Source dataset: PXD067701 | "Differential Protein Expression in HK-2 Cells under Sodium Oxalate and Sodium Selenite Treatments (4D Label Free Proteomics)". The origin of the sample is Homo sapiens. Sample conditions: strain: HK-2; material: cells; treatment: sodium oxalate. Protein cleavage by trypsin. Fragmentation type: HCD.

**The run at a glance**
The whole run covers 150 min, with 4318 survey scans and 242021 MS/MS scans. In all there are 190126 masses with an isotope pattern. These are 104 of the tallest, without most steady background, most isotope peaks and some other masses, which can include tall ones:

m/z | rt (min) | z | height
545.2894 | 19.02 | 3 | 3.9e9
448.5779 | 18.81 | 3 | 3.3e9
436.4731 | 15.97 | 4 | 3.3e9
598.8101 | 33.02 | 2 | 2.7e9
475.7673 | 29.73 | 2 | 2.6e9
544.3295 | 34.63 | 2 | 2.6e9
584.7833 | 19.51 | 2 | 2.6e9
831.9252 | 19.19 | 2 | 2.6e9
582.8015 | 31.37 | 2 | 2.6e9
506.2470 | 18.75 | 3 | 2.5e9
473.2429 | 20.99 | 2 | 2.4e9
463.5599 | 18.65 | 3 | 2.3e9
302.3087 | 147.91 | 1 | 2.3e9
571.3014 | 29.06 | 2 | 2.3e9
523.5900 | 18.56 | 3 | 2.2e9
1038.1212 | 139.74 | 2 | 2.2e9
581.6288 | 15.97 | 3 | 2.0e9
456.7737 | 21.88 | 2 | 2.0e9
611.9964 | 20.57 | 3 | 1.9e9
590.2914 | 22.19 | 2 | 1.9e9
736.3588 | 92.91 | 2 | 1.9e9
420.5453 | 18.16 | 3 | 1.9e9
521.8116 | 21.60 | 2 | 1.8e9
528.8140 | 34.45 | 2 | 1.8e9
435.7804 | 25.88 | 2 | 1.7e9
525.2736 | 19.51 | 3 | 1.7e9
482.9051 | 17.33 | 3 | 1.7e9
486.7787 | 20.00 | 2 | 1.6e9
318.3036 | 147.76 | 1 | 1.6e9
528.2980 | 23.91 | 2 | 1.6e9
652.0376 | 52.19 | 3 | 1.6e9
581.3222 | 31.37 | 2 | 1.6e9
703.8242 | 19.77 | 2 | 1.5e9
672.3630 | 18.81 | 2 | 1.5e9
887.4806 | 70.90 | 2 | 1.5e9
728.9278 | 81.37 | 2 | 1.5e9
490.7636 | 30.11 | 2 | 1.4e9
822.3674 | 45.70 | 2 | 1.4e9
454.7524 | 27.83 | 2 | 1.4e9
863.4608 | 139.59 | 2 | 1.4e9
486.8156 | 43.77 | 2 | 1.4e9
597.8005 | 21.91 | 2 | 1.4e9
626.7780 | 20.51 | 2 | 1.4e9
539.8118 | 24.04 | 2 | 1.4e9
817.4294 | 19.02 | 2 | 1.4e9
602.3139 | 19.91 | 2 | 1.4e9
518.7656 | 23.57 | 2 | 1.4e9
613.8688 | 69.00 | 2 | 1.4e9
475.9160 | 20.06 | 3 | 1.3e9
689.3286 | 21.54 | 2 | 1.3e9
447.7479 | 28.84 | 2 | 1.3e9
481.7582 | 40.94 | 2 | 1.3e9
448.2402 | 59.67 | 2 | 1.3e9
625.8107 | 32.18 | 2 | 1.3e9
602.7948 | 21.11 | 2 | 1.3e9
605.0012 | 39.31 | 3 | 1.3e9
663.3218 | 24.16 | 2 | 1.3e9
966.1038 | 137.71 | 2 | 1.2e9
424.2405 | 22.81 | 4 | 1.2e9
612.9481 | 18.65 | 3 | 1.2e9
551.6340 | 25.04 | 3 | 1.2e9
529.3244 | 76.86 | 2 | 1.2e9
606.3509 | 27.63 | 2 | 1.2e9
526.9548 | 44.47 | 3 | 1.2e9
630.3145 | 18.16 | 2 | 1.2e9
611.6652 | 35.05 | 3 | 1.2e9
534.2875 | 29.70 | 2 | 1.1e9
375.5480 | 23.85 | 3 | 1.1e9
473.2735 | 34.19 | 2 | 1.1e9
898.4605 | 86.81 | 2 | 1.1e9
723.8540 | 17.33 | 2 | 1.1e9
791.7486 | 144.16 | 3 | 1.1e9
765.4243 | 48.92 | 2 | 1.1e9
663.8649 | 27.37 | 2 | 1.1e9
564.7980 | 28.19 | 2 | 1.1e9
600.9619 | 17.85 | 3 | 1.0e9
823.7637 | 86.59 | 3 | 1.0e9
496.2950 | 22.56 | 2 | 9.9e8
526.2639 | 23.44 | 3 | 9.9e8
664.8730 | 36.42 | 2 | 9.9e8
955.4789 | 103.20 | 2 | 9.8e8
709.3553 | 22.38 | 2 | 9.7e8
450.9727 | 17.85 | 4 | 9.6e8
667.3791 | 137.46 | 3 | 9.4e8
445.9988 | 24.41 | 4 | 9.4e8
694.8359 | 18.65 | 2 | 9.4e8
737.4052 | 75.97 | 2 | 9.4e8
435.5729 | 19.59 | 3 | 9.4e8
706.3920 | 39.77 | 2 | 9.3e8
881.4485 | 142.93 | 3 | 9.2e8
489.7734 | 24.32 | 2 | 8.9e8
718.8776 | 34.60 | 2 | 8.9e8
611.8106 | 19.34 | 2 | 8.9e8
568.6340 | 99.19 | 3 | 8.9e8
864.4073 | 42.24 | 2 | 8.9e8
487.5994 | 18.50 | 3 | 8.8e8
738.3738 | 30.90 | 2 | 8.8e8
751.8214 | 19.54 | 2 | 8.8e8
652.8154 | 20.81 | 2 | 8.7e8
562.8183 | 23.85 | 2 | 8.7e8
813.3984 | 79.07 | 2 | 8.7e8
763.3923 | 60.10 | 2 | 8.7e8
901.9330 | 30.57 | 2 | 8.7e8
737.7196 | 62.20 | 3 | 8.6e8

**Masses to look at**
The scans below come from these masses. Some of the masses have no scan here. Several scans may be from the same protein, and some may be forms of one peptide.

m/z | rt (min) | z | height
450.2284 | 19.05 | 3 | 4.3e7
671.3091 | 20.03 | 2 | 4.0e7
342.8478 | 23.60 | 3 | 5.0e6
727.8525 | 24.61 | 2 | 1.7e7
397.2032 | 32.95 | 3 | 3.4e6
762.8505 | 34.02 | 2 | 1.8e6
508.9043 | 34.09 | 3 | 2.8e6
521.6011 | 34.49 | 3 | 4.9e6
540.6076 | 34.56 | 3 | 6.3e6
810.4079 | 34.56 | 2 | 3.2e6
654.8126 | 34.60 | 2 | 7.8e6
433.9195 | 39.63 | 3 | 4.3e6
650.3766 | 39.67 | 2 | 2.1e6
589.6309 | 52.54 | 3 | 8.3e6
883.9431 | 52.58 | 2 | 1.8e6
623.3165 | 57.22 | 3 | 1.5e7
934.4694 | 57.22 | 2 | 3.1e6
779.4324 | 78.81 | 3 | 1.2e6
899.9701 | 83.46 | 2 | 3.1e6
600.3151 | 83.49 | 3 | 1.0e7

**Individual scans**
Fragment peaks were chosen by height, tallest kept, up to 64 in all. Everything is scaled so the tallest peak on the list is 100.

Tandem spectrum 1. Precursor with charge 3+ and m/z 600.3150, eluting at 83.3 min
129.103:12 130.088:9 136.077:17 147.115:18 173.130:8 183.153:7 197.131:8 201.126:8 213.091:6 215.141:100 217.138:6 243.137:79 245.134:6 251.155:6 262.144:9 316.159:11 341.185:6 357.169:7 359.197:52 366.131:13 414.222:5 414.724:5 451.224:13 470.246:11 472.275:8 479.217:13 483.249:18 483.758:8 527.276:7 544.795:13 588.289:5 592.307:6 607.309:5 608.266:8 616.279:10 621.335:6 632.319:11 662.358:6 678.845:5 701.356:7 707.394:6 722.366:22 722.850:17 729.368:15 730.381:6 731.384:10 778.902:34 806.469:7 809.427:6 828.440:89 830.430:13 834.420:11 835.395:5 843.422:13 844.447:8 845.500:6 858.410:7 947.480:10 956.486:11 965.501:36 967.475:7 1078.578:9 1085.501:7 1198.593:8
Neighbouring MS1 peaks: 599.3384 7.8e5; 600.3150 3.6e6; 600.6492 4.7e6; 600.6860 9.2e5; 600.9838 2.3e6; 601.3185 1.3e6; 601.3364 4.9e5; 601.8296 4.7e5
Peptide: IELSDYIHPVC[Carbamidomethyl]LPDK (0.99)
Fragment annotation:
129.103 12 y1-18
130.088 9 y1-17
136.077 17 imm Y
147.115 18 y1
173.130 8 internal LS-28
183.153 7 ?
197.131 8 internal PV
201.126 8 internal LS
213.091 6 internal PD
215.141 100 a2
217.138 6 ?
243.137 79 b2
245.134 6 ?
251.155 6 internal IH
262.144 9 y2
316.159 11 ?
341.185 6 y3-18
357.169 7 ?
359.197 52 y3
366.131 13 ?
414.222 5 ?
414.724 5 y7^2+
451.224 13 ?
470.246 11 internal PVC[Carbamidomethyl]L
472.275 8 y4
479.217 13 internal LSDY
483.249 18 y8^2+
483.758 8 ?
527.276 7 ?
544.795 13 ?
588.289 5 ?
592.307 6 ?
607.309 5 ?
608.266 8 ?
616.279 10 ?
621.335 6 y10^2+
632.319 11 y5
662.358 6 ?
678.845 5 y11^2+
701.356 7 ?
707.394 6 ?
722.366 22 y12^2+
722.850 17 ?
729.368 15 ?
730.381 6 ?
731.384 10 y6
778.902 34 y13^2+
806.469 7 ?
809.427 6 ?
828.440 89 y7
830.430 13 ?
834.420 11 ?
835.395 5 ?
843.422 13 y14^2+
844.447 8 ?
845.500 6 ?
858.410 7 ?
947.480 10 y8-18
956.486 11 ?
965.501 36 y8
967.475 7 ?
1078.578 9 y9
1085.501 7 ?
1198.593 8 ?

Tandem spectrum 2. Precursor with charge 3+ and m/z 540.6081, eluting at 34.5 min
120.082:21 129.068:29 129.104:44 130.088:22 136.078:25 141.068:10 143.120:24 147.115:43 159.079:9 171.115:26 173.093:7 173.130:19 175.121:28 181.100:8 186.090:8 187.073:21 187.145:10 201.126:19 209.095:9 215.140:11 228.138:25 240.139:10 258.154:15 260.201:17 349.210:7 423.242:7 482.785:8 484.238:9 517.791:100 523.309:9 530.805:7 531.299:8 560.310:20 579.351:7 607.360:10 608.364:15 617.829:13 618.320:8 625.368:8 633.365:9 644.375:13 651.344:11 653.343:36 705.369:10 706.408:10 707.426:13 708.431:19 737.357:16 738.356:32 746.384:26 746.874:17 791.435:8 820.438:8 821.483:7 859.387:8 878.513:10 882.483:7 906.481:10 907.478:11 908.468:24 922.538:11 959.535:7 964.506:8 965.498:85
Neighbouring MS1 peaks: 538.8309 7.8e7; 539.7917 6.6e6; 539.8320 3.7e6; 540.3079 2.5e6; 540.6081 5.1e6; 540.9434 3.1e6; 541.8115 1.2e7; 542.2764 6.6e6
Peptide: GAGEADC[Carbamidomethyl]GLRPLFEK (0.90)
Fragment annotation:
120.082 21 imm F
129.068 29 b2
129.104 44 y1-18
130.088 22 y1-17
136.078 25 ?
141.068 10 ?
143.120 24 ?
147.115 43 y1
159.079 9 ?
171.115 26 ?
173.093 7 ?
173.130 19 ?
175.121 28 ?
181.100 8 ?
186.090 8 b3
187.073 21 ?
187.145 10 ?
201.126 19 ?
209.095 9 ?
215.140 11 ?
228.138 25 ?
240.139 10 ?
258.154 15 ?
260.201 17 ?
349.210 7 ?
423.242 7 ?
482.785 8 ?
484.238 9 ?
517.791 100 ?
523.309 9 ?
530.805 7 ?
531.299 8 ?
560.310 20 y9^2+
579.351 7 ?
607.360 10 ?
608.364 15 ?
617.829 13 y10^2+
618.320 8 ?
625.368 8 ?
633.365 9 y5
644.375 13 ?
651.344 11 ?
653.343 36 y11^2+
705.369 10 ?
706.408 10 ?
707.426 13 ?
708.431 19 ?
737.357 16 b14^2+
738.356 32 ?
746.384 26 y13^2+
746.874 17 ?
791.435 8 ?
820.438 8 ?
821.483 7 ?
859.387 8 ?
878.513 10 ?
882.483 7 ?
906.481 10 ?
907.478 11 ?
908.468 24 ?
922.538 11 ?
959.535 7 ?
964.506 8 ?
965.498 85 ?

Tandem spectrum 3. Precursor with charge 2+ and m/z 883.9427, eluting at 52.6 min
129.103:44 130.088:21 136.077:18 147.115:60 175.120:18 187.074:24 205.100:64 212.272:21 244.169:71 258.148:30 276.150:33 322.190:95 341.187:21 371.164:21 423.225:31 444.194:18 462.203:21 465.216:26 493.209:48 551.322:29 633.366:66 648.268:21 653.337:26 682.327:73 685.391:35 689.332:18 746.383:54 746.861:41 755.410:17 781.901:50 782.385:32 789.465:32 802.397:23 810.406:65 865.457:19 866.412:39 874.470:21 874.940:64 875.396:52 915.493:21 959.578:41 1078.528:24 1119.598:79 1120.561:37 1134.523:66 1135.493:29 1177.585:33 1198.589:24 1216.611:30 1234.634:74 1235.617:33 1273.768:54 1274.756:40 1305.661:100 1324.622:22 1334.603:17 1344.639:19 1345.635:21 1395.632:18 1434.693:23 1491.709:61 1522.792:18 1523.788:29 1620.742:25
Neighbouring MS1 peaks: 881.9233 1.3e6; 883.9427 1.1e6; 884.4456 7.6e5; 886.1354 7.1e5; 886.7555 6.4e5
Relative to scan 2, this peptide measures about 147.07 Da heavier. Recurring here: that scan's y1, y5 and y11^2+.
Peptide: FGAGEADC[Carbamidomethyl]GLRPLFEK (0.99)
Fragment annotation:
129.103 44 y1-18
130.088 21 y1-17
136.077 18 ?
147.115 60 y1
175.120 18 ?
187.074 24 internal GE
205.100 64 b2
212.272 21 ?
244.169 71 ?
258.148 30 y2-18
276.150 33 y2
322.190 95 ?
341.187 21 ?
371.164 21 ?
423.225 31 y3
444.194 18 b5-18
462.203 21 b5
465.216 26 ?
493.209 48 ?
551.322 29 ?
633.366 66 y5
648.268 21 b7
653.337 26 y11^2+
682.327 73 ?
685.391 35 ?
689.332 18 ?
746.383 54 ?
746.861 41 ?
755.410 17 ?
781.901 50 ?
782.385 32 ?
789.465 32 y6
802.397 23 ?
810.406 65 y15^2+
865.457 19 ?
866.412 39 ?
874.470 21 ?
874.940 64 p-18^2+
875.396 52 ?
915.493 21 ?
959.578 41 y8
1078.528 24 ?
1119.598 79 y9
1120.561 37 ?
1134.523 66 ?
1135.493 29 ?
1177.585 33 ?
1198.589 24 ?
1216.611 30 y10-18
1234.634 74 y10
1235.617 33 ?
1273.768 54 ?
1274.756 40 ?
1305.661 100 y11
1324.622 22 ?
1334.603 17 ?
1344.639 19 b13
1345.635 21 b13 M+1
1395.632 18 ?
1434.693 23 y12
1491.709 61 b14
1522.792 18 ?
1523.788 29 ?
1620.742 25 b15

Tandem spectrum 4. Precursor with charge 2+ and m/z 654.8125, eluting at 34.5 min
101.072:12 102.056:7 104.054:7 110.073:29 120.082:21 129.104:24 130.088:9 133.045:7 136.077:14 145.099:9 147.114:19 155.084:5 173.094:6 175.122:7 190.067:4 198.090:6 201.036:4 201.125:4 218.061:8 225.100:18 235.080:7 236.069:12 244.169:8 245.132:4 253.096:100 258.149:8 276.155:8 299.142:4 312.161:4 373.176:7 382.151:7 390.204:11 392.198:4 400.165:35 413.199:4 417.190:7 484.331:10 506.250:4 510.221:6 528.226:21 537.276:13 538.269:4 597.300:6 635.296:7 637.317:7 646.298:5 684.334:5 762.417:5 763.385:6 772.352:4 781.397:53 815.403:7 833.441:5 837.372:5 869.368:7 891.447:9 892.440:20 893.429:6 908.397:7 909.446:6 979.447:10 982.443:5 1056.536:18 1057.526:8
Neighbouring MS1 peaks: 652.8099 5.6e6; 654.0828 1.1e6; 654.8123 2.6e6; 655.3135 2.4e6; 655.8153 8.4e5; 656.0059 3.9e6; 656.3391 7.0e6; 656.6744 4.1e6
Peptide: DHFQPFFNEK (0.99)
Fragment annotation:
101.072 12 imm Q
102.056 7 imm E
104.054 7 ?
110.073 29 imm H
120.082 21 imm F
129.104 24 y1-18
130.088 9 y1-17
133.045 7 ?
136.077 14 ?
145.099 9 ?
147.114 19 y1
155.084 5 ?
173.094 6 ?
175.122 7 ?
190.067 4 ?
198.090 6 ?
201.036 4 ?
201.125 4 ?
218.061 8 ?
225.100 18 a2
235.080 7 ?
236.069 12 ?
244.169 8 ?
245.132 4 internal PF
253.096 100 b2
258.149 8 y2-18
276.155 8 y2
299.142 4 ?
312.161 4 ?
373.176 7 y3-17
382.151 7 b3-18
390.204 11 y3
392.198 4 internal PFF
400.165 35 b3
413.199 4 internal HFQ
417.190 7 ?
484.331 10 ?
506.250 4 internal PFFN
510.221 6 b4-18
528.226 21 b4
537.276 13 y4
538.269 4 ?
597.300 6 y9^2+
635.296 7 ?
637.317 7 ?
646.298 5 p-17^2+
684.334 5 y5
762.417 5 ?
763.385 6 y6-18
772.352 4 b6
781.397 53 y6
815.403 7 ?
833.441 5 ?
837.372 5 ?
869.368 7 ?
891.447 9 y7-18
892.440 20 y7-17
893.429 6 ?
908.397 7 ?
909.446 6 y7
979.447 10 ?
982.443 5 ?
1056.536 18 y8
1057.526 8 ?

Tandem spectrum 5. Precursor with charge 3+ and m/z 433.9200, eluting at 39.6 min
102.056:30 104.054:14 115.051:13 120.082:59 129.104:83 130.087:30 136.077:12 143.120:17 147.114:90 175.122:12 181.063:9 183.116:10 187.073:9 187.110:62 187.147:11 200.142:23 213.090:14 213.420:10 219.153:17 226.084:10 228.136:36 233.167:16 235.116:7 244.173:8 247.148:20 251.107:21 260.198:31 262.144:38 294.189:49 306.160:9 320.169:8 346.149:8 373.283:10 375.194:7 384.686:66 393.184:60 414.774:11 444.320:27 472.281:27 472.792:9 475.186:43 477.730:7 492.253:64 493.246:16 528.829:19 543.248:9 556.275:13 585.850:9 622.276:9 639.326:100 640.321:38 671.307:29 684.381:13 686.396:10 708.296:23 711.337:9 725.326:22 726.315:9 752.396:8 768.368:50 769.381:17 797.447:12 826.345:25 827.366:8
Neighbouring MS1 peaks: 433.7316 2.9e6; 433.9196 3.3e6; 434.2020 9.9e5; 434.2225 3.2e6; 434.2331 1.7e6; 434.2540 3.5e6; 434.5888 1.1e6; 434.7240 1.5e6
Peptide: ENLDRDIALLK (0.99)
Fragment annotation:
102.056 30 a1
104.054 14 ?
115.051 13 ?
120.082 59 ?
129.104 83 y1-18
130.087 30 y1-17
136.077 12 ?
143.120 17 ?
147.114 90 y1
175.122 12 ?
181.063 9 ?
183.116 10 ?
187.073 9 ?
187.110 62 ?
187.147 11 y3^2+
200.142 23 ?
213.090 14 ?
213.420 10 ?
219.153 17 ?
226.084 10 b2-18
228.136 36 ?
233.167 16 ?
235.116 7 ?
244.173 8 ?
247.148 20 ?
251.107 21 ?
260.198 31 y2
262.144 38 ?
294.189 49 ?
306.160 9 ?
320.169 8 ?
346.149 8 ?
373.283 10 y3
375.194 7 ?
384.686 66 ?
393.184 60 ?
414.774 11 y7^2+
444.320 27 y4
472.281 27 y8^2+
472.792 9 ?
475.186 43 ?
477.730 7 ?
492.253 64 ?
493.246 16 ?
528.829 19 y9^2+
543.248 9 ?
556.275 13 ?
585.850 9 y10^2+
622.276 9 ?
639.326 100 ?
640.321 38 ?
671.307 29 ?
684.381 13 ?
686.396 10 ?
708.296 23 ?
711.337 9 ?
725.326 22 b6-18
726.315 9 b6-17
752.396 8 ?
768.368 50 ?
769.381 17 ?
797.447 12 ?
826.345 25 ?
827.366 8 ?

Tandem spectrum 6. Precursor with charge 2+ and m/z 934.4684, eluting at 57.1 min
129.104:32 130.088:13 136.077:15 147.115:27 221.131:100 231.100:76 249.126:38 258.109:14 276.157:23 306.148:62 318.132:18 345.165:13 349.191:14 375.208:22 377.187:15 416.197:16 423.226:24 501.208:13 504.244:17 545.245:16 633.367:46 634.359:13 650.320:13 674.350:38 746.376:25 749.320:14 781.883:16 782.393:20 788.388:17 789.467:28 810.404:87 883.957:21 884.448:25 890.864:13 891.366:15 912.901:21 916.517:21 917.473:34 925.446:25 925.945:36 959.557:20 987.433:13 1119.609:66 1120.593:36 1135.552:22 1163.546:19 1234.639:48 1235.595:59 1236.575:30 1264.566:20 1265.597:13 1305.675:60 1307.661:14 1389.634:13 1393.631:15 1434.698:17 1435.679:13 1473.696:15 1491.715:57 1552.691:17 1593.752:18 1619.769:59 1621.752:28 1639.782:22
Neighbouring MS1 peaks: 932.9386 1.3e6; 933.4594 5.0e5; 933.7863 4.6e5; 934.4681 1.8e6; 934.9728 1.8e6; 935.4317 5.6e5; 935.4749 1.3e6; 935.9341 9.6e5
Against scan 3, the neutral mass is about 101.05 Da heavier. Recurring here: that scan's y3, y5, y6, y9, y10, y11, y12 and y15^2+. Shifted by that mass: scan 3's b2 to 306.15 (b3 here), b7 to 749.32 (b8 here).
Peptide: TFGAGEADC[Carbamidomethyl]GLRPLFEK (0.99)
Fragment annotation:
129.104 32 y1-18
130.088 13 y1-17
136.077 15 ?
147.115 27 y1
221.131 100 a2
231.100 76 ?
249.126 38 b2
258.109 14 internal AGE
276.157 23 y2
306.148 62 b3
318.132 18 ?
345.165 13 ?
349.191 14 a4
375.208 22 ?
377.187 15 b4
416.197 16 b5-18
423.226 24 y3
501.208 13 ?
504.244 17 ?
545.245 16 b6-18
633.367 46 y5
634.359 13 ?
650.320 13 ?
674.350 38 ?
746.376 25 y13^2+
749.320 14 b8
781.883 16 y14^2+
782.393 20 ?
788.388 17 b15-17^2+
789.467 28 y6
810.404 87 y15^2+
883.957 21 ?
884.448 25 ?
890.864 13 ?
891.366 15 ?
912.901 21 ?
916.517 21 ?
917.473 34 ?
925.446 25 p-18^2+
925.945 36 p-17^2+
959.557 20 ?
987.433 13 ?
1119.609 66 y9
1120.593 36 ?
1135.552 22 ?
1163.546 19 ?
1234.639 48 y10
1235.595 59 ?
1236.575 30 ?
1264.566 20 ?
1265.597 13 ?
1305.675 60 y11
1307.661 14 ?
1389.634 13 ?
1393.631 15 ?
1434.698 17 y12
1435.679 13 ?
1473.696 15 ?
1491.715 57 y13
1552.691 17 ?
1593.752 18 ?
1619.769 59 ?
1621.752 28 ?
1639.782 22 ?

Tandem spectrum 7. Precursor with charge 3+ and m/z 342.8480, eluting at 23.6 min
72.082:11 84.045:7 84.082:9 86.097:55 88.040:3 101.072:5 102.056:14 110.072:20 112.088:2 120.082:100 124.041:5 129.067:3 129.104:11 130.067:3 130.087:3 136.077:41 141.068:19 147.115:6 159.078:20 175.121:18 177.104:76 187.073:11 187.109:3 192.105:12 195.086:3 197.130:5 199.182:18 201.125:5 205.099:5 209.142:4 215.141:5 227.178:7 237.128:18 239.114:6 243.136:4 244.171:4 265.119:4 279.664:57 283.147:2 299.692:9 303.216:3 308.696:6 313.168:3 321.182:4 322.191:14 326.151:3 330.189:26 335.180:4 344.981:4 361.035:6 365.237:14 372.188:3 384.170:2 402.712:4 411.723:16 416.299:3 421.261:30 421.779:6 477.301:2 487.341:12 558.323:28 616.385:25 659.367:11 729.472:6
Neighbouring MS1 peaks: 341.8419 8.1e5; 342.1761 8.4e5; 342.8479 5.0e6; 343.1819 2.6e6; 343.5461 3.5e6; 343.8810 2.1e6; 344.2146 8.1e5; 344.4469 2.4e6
Peptide: GFYTHVFR (0.99)
Fragment annotation:
72.082 11 imm V
84.045 7 ?
84.082 9 ?
86.097 55 ?
88.040 3 ?
101.072 5 ?
102.056 14 ?
110.072 20 imm H
112.088 2 imm R-17
120.082 100 imm F
124.041 5 ?
129.067 3 ?
129.104 11 ?
130.067 3 ?
130.087 3 ?
136.077 41 imm Y
141.068 19 ?
147.115 6 ?
159.078 20 ?
175.121 18 y1
177.104 76 a2
187.073 11 ?
187.109 3 ?
192.105 12 ?
195.086 3 ?
197.130 5 ?
199.182 18 ?
201.125 5 ?
205.099 5 b2
209.142 4 ?
215.141 5 ?
227.178 7 ?
237.128 18 internal YT-28
239.114 6 ?
243.136 4 ?
244.171 4 ?
265.119 4 internal YT
279.664 57 y4^2+
283.147 2 ?
299.692 9 ?
303.216 3 ?
308.696 6 ?
313.168 3 ?
321.182 4 y5-18^2+
322.191 14 y2
326.151 3 ?
330.189 26 y5^2+
335.180 4 ?
344.981 4 ?
361.035 6 ?
365.237 14 ?
372.188 3 ?
384.170 2 ?
402.712 4 y6-18^2+
411.723 16 y6^2+
416.299 3 ?
421.261 30 y3
421.779 6 ?
477.301 2 ?
487.341 12 ?
558.323 28 y4
616.385 25 ?
659.367 11 y5
729.472 6 ?

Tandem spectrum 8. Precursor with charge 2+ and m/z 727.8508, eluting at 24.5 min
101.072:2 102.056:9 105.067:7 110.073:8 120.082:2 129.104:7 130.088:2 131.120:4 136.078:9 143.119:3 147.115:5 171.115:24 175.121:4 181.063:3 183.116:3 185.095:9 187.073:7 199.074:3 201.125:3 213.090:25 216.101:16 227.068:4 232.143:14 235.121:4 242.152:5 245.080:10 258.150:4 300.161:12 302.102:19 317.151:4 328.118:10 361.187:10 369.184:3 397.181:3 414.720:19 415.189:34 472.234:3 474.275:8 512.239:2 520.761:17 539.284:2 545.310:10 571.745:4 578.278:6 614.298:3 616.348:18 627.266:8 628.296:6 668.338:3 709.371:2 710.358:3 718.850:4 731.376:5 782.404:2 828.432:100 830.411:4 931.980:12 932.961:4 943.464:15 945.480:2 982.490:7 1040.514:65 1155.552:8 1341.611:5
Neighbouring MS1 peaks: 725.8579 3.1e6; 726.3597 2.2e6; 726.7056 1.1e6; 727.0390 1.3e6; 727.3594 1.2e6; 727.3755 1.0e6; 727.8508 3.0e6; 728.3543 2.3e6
Peptide: LGEDPDPDAAIEGR (0.99)
Fragment annotation:
101.072 2 ?
102.056 9 imm E
105.067 7 ?
110.073 8 ?
120.082 2 ?
129.104 7 ?
130.088 2 ?
131.120 4 ?
136.078 9 ?
143.119 3 a2
147.115 5 ?
171.115 24 b2
175.121 4 y1
181.063 3 ?
183.116 3 ?
185.095 9 internal DP-28
187.073 7 internal GE
199.074 3 ?
201.125 3 ?
213.090 25 internal DP
216.101 16 ?
227.068 4 internal ED-18
232.143 14 y2
235.121 4 ?
242.152 5 ?
245.080 10 internal ED
258.150 4 ?
300.161 12 b3
302.102 19 internal GED
317.151 4 ?
328.118 10 internal DPD
361.187 10 y3
369.184 3 ?
397.181 3 b4-18
414.720 19 y8^2+
415.189 34 b4
472.234 3 y9^2+
474.275 8 y4
512.239 2 b5
520.761 17 y10^2+
539.284 2 ?
545.310 10 y5
571.745 4 ?
578.278 6 y11^2+
614.298 3 ?
616.348 18 y6
627.266 8 b6
628.296 6 ?
668.338 3 ?
709.371 2 ?
710.358 3 ?
718.850 4 p-18^2+
731.376 5 y7
782.404 2 ?
828.432 100 y8
830.411 4 ?
931.980 12 ?
932.961 4 ?
943.464 15 y9
945.480 2 ?
982.490 7 ?
1040.514 65 y10
1155.552 8 y11
1341.611 5 y13

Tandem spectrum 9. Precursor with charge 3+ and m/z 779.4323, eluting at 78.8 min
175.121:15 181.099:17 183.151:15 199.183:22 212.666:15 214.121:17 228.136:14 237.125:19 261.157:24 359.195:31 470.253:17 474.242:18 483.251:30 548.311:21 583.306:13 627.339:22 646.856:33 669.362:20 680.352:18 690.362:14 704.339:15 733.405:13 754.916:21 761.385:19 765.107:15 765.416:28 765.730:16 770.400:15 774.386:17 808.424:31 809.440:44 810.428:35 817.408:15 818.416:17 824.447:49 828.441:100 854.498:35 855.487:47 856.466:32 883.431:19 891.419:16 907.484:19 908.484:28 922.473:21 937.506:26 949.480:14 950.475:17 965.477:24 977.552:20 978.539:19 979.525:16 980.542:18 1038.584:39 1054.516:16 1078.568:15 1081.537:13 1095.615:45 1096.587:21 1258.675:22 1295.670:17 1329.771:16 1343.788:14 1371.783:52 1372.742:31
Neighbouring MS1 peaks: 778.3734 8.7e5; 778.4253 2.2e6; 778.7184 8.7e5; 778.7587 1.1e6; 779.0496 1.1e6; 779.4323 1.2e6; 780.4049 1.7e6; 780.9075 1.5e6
Peptide: none found

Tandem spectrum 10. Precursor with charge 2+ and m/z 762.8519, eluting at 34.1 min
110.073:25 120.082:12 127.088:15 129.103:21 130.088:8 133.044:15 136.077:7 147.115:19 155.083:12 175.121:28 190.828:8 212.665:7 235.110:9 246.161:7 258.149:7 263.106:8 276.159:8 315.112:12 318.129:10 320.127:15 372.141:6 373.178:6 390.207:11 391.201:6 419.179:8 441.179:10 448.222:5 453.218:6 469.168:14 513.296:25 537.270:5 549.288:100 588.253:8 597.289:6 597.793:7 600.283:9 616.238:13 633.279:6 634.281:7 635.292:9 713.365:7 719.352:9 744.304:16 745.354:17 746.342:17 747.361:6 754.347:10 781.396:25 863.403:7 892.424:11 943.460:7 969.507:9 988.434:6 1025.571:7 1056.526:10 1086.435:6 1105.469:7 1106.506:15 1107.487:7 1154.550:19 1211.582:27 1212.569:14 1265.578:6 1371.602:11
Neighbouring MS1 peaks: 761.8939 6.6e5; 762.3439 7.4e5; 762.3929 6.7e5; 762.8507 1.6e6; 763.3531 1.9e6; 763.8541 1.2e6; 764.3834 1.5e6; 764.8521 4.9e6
Against scan 4, this peptide measures about 216.08 Da heavier. Shared peaks include scan 4's y1, y2, y3, y4, y6, y8 and y9^2+. Moved by the same mass: scan 4's b2 to 469.17 (b4 here), b3 to 616.24 (b5 here), b4 to 744.30 (b6 here), b6 to 988.43 (b8 here).
Peptide: SEDHFQPFFNEK (0.99)
Fragment annotation:
110.073 25 imm H
120.082 12 imm F
127.088 15 ?
129.103 21 y1-18
130.088 8 y1-17
133.044 15 ?
136.077 7 ?
147.115 19 y1
155.083 12 ?
175.121 28 ?
190.828 8 ?
212.665 7 ?
235.110 9 ?
246.161 7 ?
258.149 7 y2-18
263.106 8 ?
276.159 8 y2
315.112 12 ?
318.129 10 ?
320.127 15 ?
372.141 6 ?
373.178 6 y3-17
390.207 11 y3
391.201 6 y6^2+
419.179 8 ?
441.179 10 a4
448.222 5 ?
453.218 6 ?
469.168 14 b4
513.296 25 ?
537.270 5 y4
549.288 100 ?
588.253 8 ?
597.289 6 y9^2+
597.793 7 y9^2+ M+1
600.283 9 ?
616.238 13 b5
633.279 6 ?
634.281 7 ?
635.292 9 internal PFFNE
713.365 7 ?
719.352 9 ?
744.304 16 b6
745.354 17 ?
746.342 17 ?
747.361 6 ?
754.347 10 p-17^2+
781.396 25 y6
863.403 7 ?
892.424 11 y7-17
943.460 7 ?
969.507 9 ?
988.434 6 b8
1025.571 7 ?
1056.526 10 y8
1086.435 6 ?
1105.469 7 ?
1106.506 15 ?
1107.487 7 ?
1154.550 19 ?
1211.582 27 ?
1212.569 14 ?
1265.578 6 ?
1371.602 11 ?

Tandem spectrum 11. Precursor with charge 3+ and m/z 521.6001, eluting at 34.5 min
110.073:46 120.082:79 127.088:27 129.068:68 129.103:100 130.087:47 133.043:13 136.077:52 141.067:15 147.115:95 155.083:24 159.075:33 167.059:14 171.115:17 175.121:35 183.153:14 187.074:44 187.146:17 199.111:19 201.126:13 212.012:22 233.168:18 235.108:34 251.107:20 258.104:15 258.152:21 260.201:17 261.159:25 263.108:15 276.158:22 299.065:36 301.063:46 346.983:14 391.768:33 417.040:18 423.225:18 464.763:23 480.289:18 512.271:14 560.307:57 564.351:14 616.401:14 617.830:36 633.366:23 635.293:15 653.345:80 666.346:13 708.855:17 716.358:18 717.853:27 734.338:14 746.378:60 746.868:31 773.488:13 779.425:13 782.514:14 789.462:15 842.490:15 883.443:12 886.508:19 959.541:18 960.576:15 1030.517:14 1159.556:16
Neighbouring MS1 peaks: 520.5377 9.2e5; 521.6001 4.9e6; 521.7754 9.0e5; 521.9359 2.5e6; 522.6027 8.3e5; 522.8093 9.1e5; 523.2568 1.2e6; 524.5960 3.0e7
Against scan 2, this peptide measures about 57.02 Da lighter. Shared peaks include scan 2's y1, y5, y9^2+, y10^2+, y11^2+ and y13^2+. Moved by the same mass: that scan's b3 to 129.07 (b2 here).
Peptide: AGEADC[Carbamidomethyl]GLRPLFEK (0.99)
Fragment annotation:
110.073 46 ?
120.082 79 imm F
127.088 27 ?
129.068 68 b2
129.103 100 y1-18
130.087 47 y1-17
133.043 13 imm C(cam)
136.077 52 ?
141.067 15 ?
147.115 95 y1
155.083 24 ?
159.075 33 ?
167.059 14 ?
171.115 17 ?
175.121 35 ?
183.153 14 ?
187.074 44 ?
187.146 17 ?
199.111 19 ?
201.126 13 ?
212.012 22 ?
233.168 18 ?
235.108 34 ?
251.107 20 ?
258.104 15 b3
258.152 21 y2-18
260.201 17 ?
261.159 25 ?
263.108 15 ?
276.158 22 y2
299.065 36 ?
301.063 46 ?
346.983 14 ?
391.768 33 ?
417.040 18 ?
423.225 18 y3
464.763 23 ?
480.289 18 y8^2+
512.271 14 ?
560.307 57 y9^2+
564.351 14 ?
616.401 14 ?
617.830 36 y10^2+
633.366 23 y5
635.293 15 ?
653.345 80 y11^2+
666.346 13 ?
708.855 17 y12-18^2+
716.358 18 ?
717.853 27 y12^2+
734.338 14 ?
746.378 60 y13^2+
746.868 31 ?
773.488 13 ?
779.425 13 ?
782.514 14 ?
789.462 15 y6
842.490 15 ?
883.443 12 ?
886.508 19 ?
959.541 18 ?
960.576 15 ?
1030.517 14 ?
1159.556 16 ?

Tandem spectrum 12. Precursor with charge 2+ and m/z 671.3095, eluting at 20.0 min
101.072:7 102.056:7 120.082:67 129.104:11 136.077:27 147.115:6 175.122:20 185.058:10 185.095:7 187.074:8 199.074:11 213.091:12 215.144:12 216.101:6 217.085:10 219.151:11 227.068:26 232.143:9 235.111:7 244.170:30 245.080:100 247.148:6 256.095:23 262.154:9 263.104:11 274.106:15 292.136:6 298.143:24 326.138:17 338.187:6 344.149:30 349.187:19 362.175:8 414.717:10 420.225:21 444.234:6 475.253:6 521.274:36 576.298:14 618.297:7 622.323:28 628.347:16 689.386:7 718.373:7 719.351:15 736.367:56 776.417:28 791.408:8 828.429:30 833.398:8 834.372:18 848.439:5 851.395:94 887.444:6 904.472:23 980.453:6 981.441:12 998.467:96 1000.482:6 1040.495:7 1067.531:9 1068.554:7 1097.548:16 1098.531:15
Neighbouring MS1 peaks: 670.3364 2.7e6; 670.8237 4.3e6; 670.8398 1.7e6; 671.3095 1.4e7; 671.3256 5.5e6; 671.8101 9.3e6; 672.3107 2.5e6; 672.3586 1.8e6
Compared with scan 8, the neutral mass is about 113.08 Da lighter. The peaks in common include that scan's y1, y2, y8, y8^2+ and y10. Shifted by that mass: scan 8's b3 to 187.07 (b2 here).
Peptide: GEDPDPDAAIEGR (0.60)
Fragment annotation:
101.072 7 ?
102.056 7 imm E
120.082 67 ?
129.104 11 ?
136.077 27 ?
147.115 6 ?
175.122 20 y1
185.058 10 ?
185.095 7 ?
187.074 8 b2
199.074 11 ?
213.091 12 ?
215.144 12 ?
216.101 6 ?
217.085 10 ?
219.151 11 ?
227.068 26 ?
232.143 9 y2
235.111 7 ?
244.170 30 ?
245.080 100 ?
247.148 6 ?
256.095 23 ?
262.154 9 ?
263.104 11 ?
274.106 15 a3
292.136 6 ?
298.143 24 ?
326.138 17 ?
338.187 6 ?
344.149 30 ?
349.187 19 ?
362.175 8 ?
414.717 10 y8^2+
420.225 21 ?
444.234 6 ?
475.253 6 ?
521.274 36 ?
576.298 14 ?
618.297 7 ?
622.323 28 ?
628.347 16 ?
689.386 7 ?
718.373 7 ?
719.351 15 ?
736.367 56 ?
776.417 28 ?
791.408 8 ?
828.429 30 y8
833.398 8 ?
834.372 18 ?
848.439 5 ?
851.395 94 ?
887.444 6 ?
904.472 23 ?
980.453 6 ?
981.441 12 b10
998.467 96 ?
1000.482 6 ?
1040.495 7 y10
1067.531 9 ?
1068.554 7 ?
1097.548 16 ?
1098.531 15 ?

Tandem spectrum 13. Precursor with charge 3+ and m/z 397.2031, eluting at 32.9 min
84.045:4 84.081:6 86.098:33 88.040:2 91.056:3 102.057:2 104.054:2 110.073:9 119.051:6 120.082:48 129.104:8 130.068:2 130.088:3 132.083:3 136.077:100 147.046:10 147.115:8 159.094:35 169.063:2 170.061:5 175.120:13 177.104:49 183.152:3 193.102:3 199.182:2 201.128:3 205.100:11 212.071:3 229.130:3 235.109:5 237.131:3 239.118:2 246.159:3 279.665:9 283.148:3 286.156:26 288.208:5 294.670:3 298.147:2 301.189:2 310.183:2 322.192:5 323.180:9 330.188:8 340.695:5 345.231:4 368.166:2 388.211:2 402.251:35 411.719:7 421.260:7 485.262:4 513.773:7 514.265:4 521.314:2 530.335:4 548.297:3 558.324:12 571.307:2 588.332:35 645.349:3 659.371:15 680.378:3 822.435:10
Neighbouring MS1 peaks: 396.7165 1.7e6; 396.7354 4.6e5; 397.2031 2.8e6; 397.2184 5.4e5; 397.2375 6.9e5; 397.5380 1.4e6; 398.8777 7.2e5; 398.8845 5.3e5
Against scan 7, the neutral mass is about 163.07 Da heavier. Recurring here: scan 7's y1, y2, y3, y4, y4^2+, y5, y5^2+ and y6^2+. Shifted by that mass: that scan's b2 to 368.17 (b3 here).
Peptide: YGFYTHVFR (0.99)
Fragment annotation:
84.045 4 ?
84.081 6 ?
86.098 33 ?
88.040 2 ?
91.056 3 ?
102.057 2 ?
104.054 2 ?
110.073 9 imm H
119.051 6 ?
120.082 48 imm F
129.104 8 ?
130.068 2 ?
130.088 3 ?
132.083 3 ?
136.077 100 imm Y
147.046 10 ?
147.115 8 ?
159.094 35 ?
169.063 2 ?
170.061 5 ?
175.120 13 y1
177.104 49 ?
183.152 3 ?
193.102 3 a2
199.182 2 ?
201.128 3 ?
205.100 11 ?
212.071 3 ?
229.130 3 ?
235.109 5 ?
237.131 3 ?
239.118 2 ?
246.159 3 ?
279.665 9 y4^2+
283.148 3 ?
286.156 26 ?
288.208 5 ?
294.670 3 ?
298.147 2 ?
301.189 2 ?
310.183 2 ?
322.192 5 y2
323.180 9 ?
330.188 8 y5^2+
340.695 5 ?
345.231 4 ?
368.166 2 b3
388.211 2 ?
402.251 35 ?
411.719 7 y6^2+
421.260 7 y3
485.262 4 y7^2+
513.773 7 y8^2+
514.265 4 ?
521.314 2 ?
530.335 4 ?
548.297 3 ?
558.324 12 y4
571.307 2 ?
588.332 35 ?
645.349 3 ?
659.371 15 y5
680.378 3 ?
822.435 10 y6

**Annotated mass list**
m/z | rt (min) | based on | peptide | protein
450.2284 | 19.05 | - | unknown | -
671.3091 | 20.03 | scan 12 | GEDPDPDAAIEGR (uncertain) | F2 of Bos taurus, a contaminant, if the peptide is right
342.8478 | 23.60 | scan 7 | GFYTHVFR | F2 of Bos taurus, a contaminant
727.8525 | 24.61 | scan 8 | LGEDPDPDAAIEGR | F2 of Bos taurus, a contaminant
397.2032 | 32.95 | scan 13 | YGFYTHVFR | F2 of Bos taurus, a contaminant
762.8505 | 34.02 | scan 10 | SEDHFQPFFNEK | F2 of Bos taurus, a contaminant
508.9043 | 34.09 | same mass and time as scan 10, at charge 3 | SEDHFQPFFNEK | F2 of Bos taurus, a contaminant
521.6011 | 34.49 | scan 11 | AGEADC[Carbamidomethyl]GLRPLFEK | F2 of Bos taurus, a contaminant
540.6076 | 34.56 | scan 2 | GAGEADC[Carbamidomethyl]GLRPLFEK | F2 of Bos taurus, a contaminant
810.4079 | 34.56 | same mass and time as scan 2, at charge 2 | GAGEADC[Carbamidomethyl]GLRPLFEK | F2 of Bos taurus, a contaminant
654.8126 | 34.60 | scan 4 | DHFQPFFNEK | F2 of Bos taurus, a contaminant
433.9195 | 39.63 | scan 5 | ENLDRDIALLK | F2 of Bos taurus, a contaminant
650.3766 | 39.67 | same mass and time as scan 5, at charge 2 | ENLDRDIALLK | F2 of Bos taurus, a contaminant
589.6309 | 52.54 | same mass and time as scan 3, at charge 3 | FGAGEADC[Carbamidomethyl]GLRPLFEK | F2 of Bos taurus, a contaminant
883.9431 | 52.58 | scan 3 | FGAGEADC[Carbamidomethyl]GLRPLFEK | F2 of Bos taurus, a contaminant
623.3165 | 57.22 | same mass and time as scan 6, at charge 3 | TFGAGEADC[Carbamidomethyl]GLRPLFEK | F2 of Bos taurus, a contaminant
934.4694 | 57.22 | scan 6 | TFGAGEADC[Carbamidomethyl]GLRPLFEK | F2 of Bos taurus, a contaminant
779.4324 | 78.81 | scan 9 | unknown | -
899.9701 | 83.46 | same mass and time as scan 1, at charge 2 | IELSDYIHPVC[Carbamidomethyl]LPDK | F2 of Bos taurus, a contaminant
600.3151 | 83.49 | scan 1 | IELSDYIHPVC[Carbamidomethyl]LPDK | F2 of Bos taurus, a contaminant

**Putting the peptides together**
- Scans 1, 2, 3, 4, 5, 6, 7, 8, 10, 11 and 13: 11 peptides of Prothrombin (F2, P00735, Bos taurus), a common contaminant. These scans cover residues 304-317, 319-347, 460-470, 475-489 and 603-611 of its 625 residues. Scan 12 may belong here too.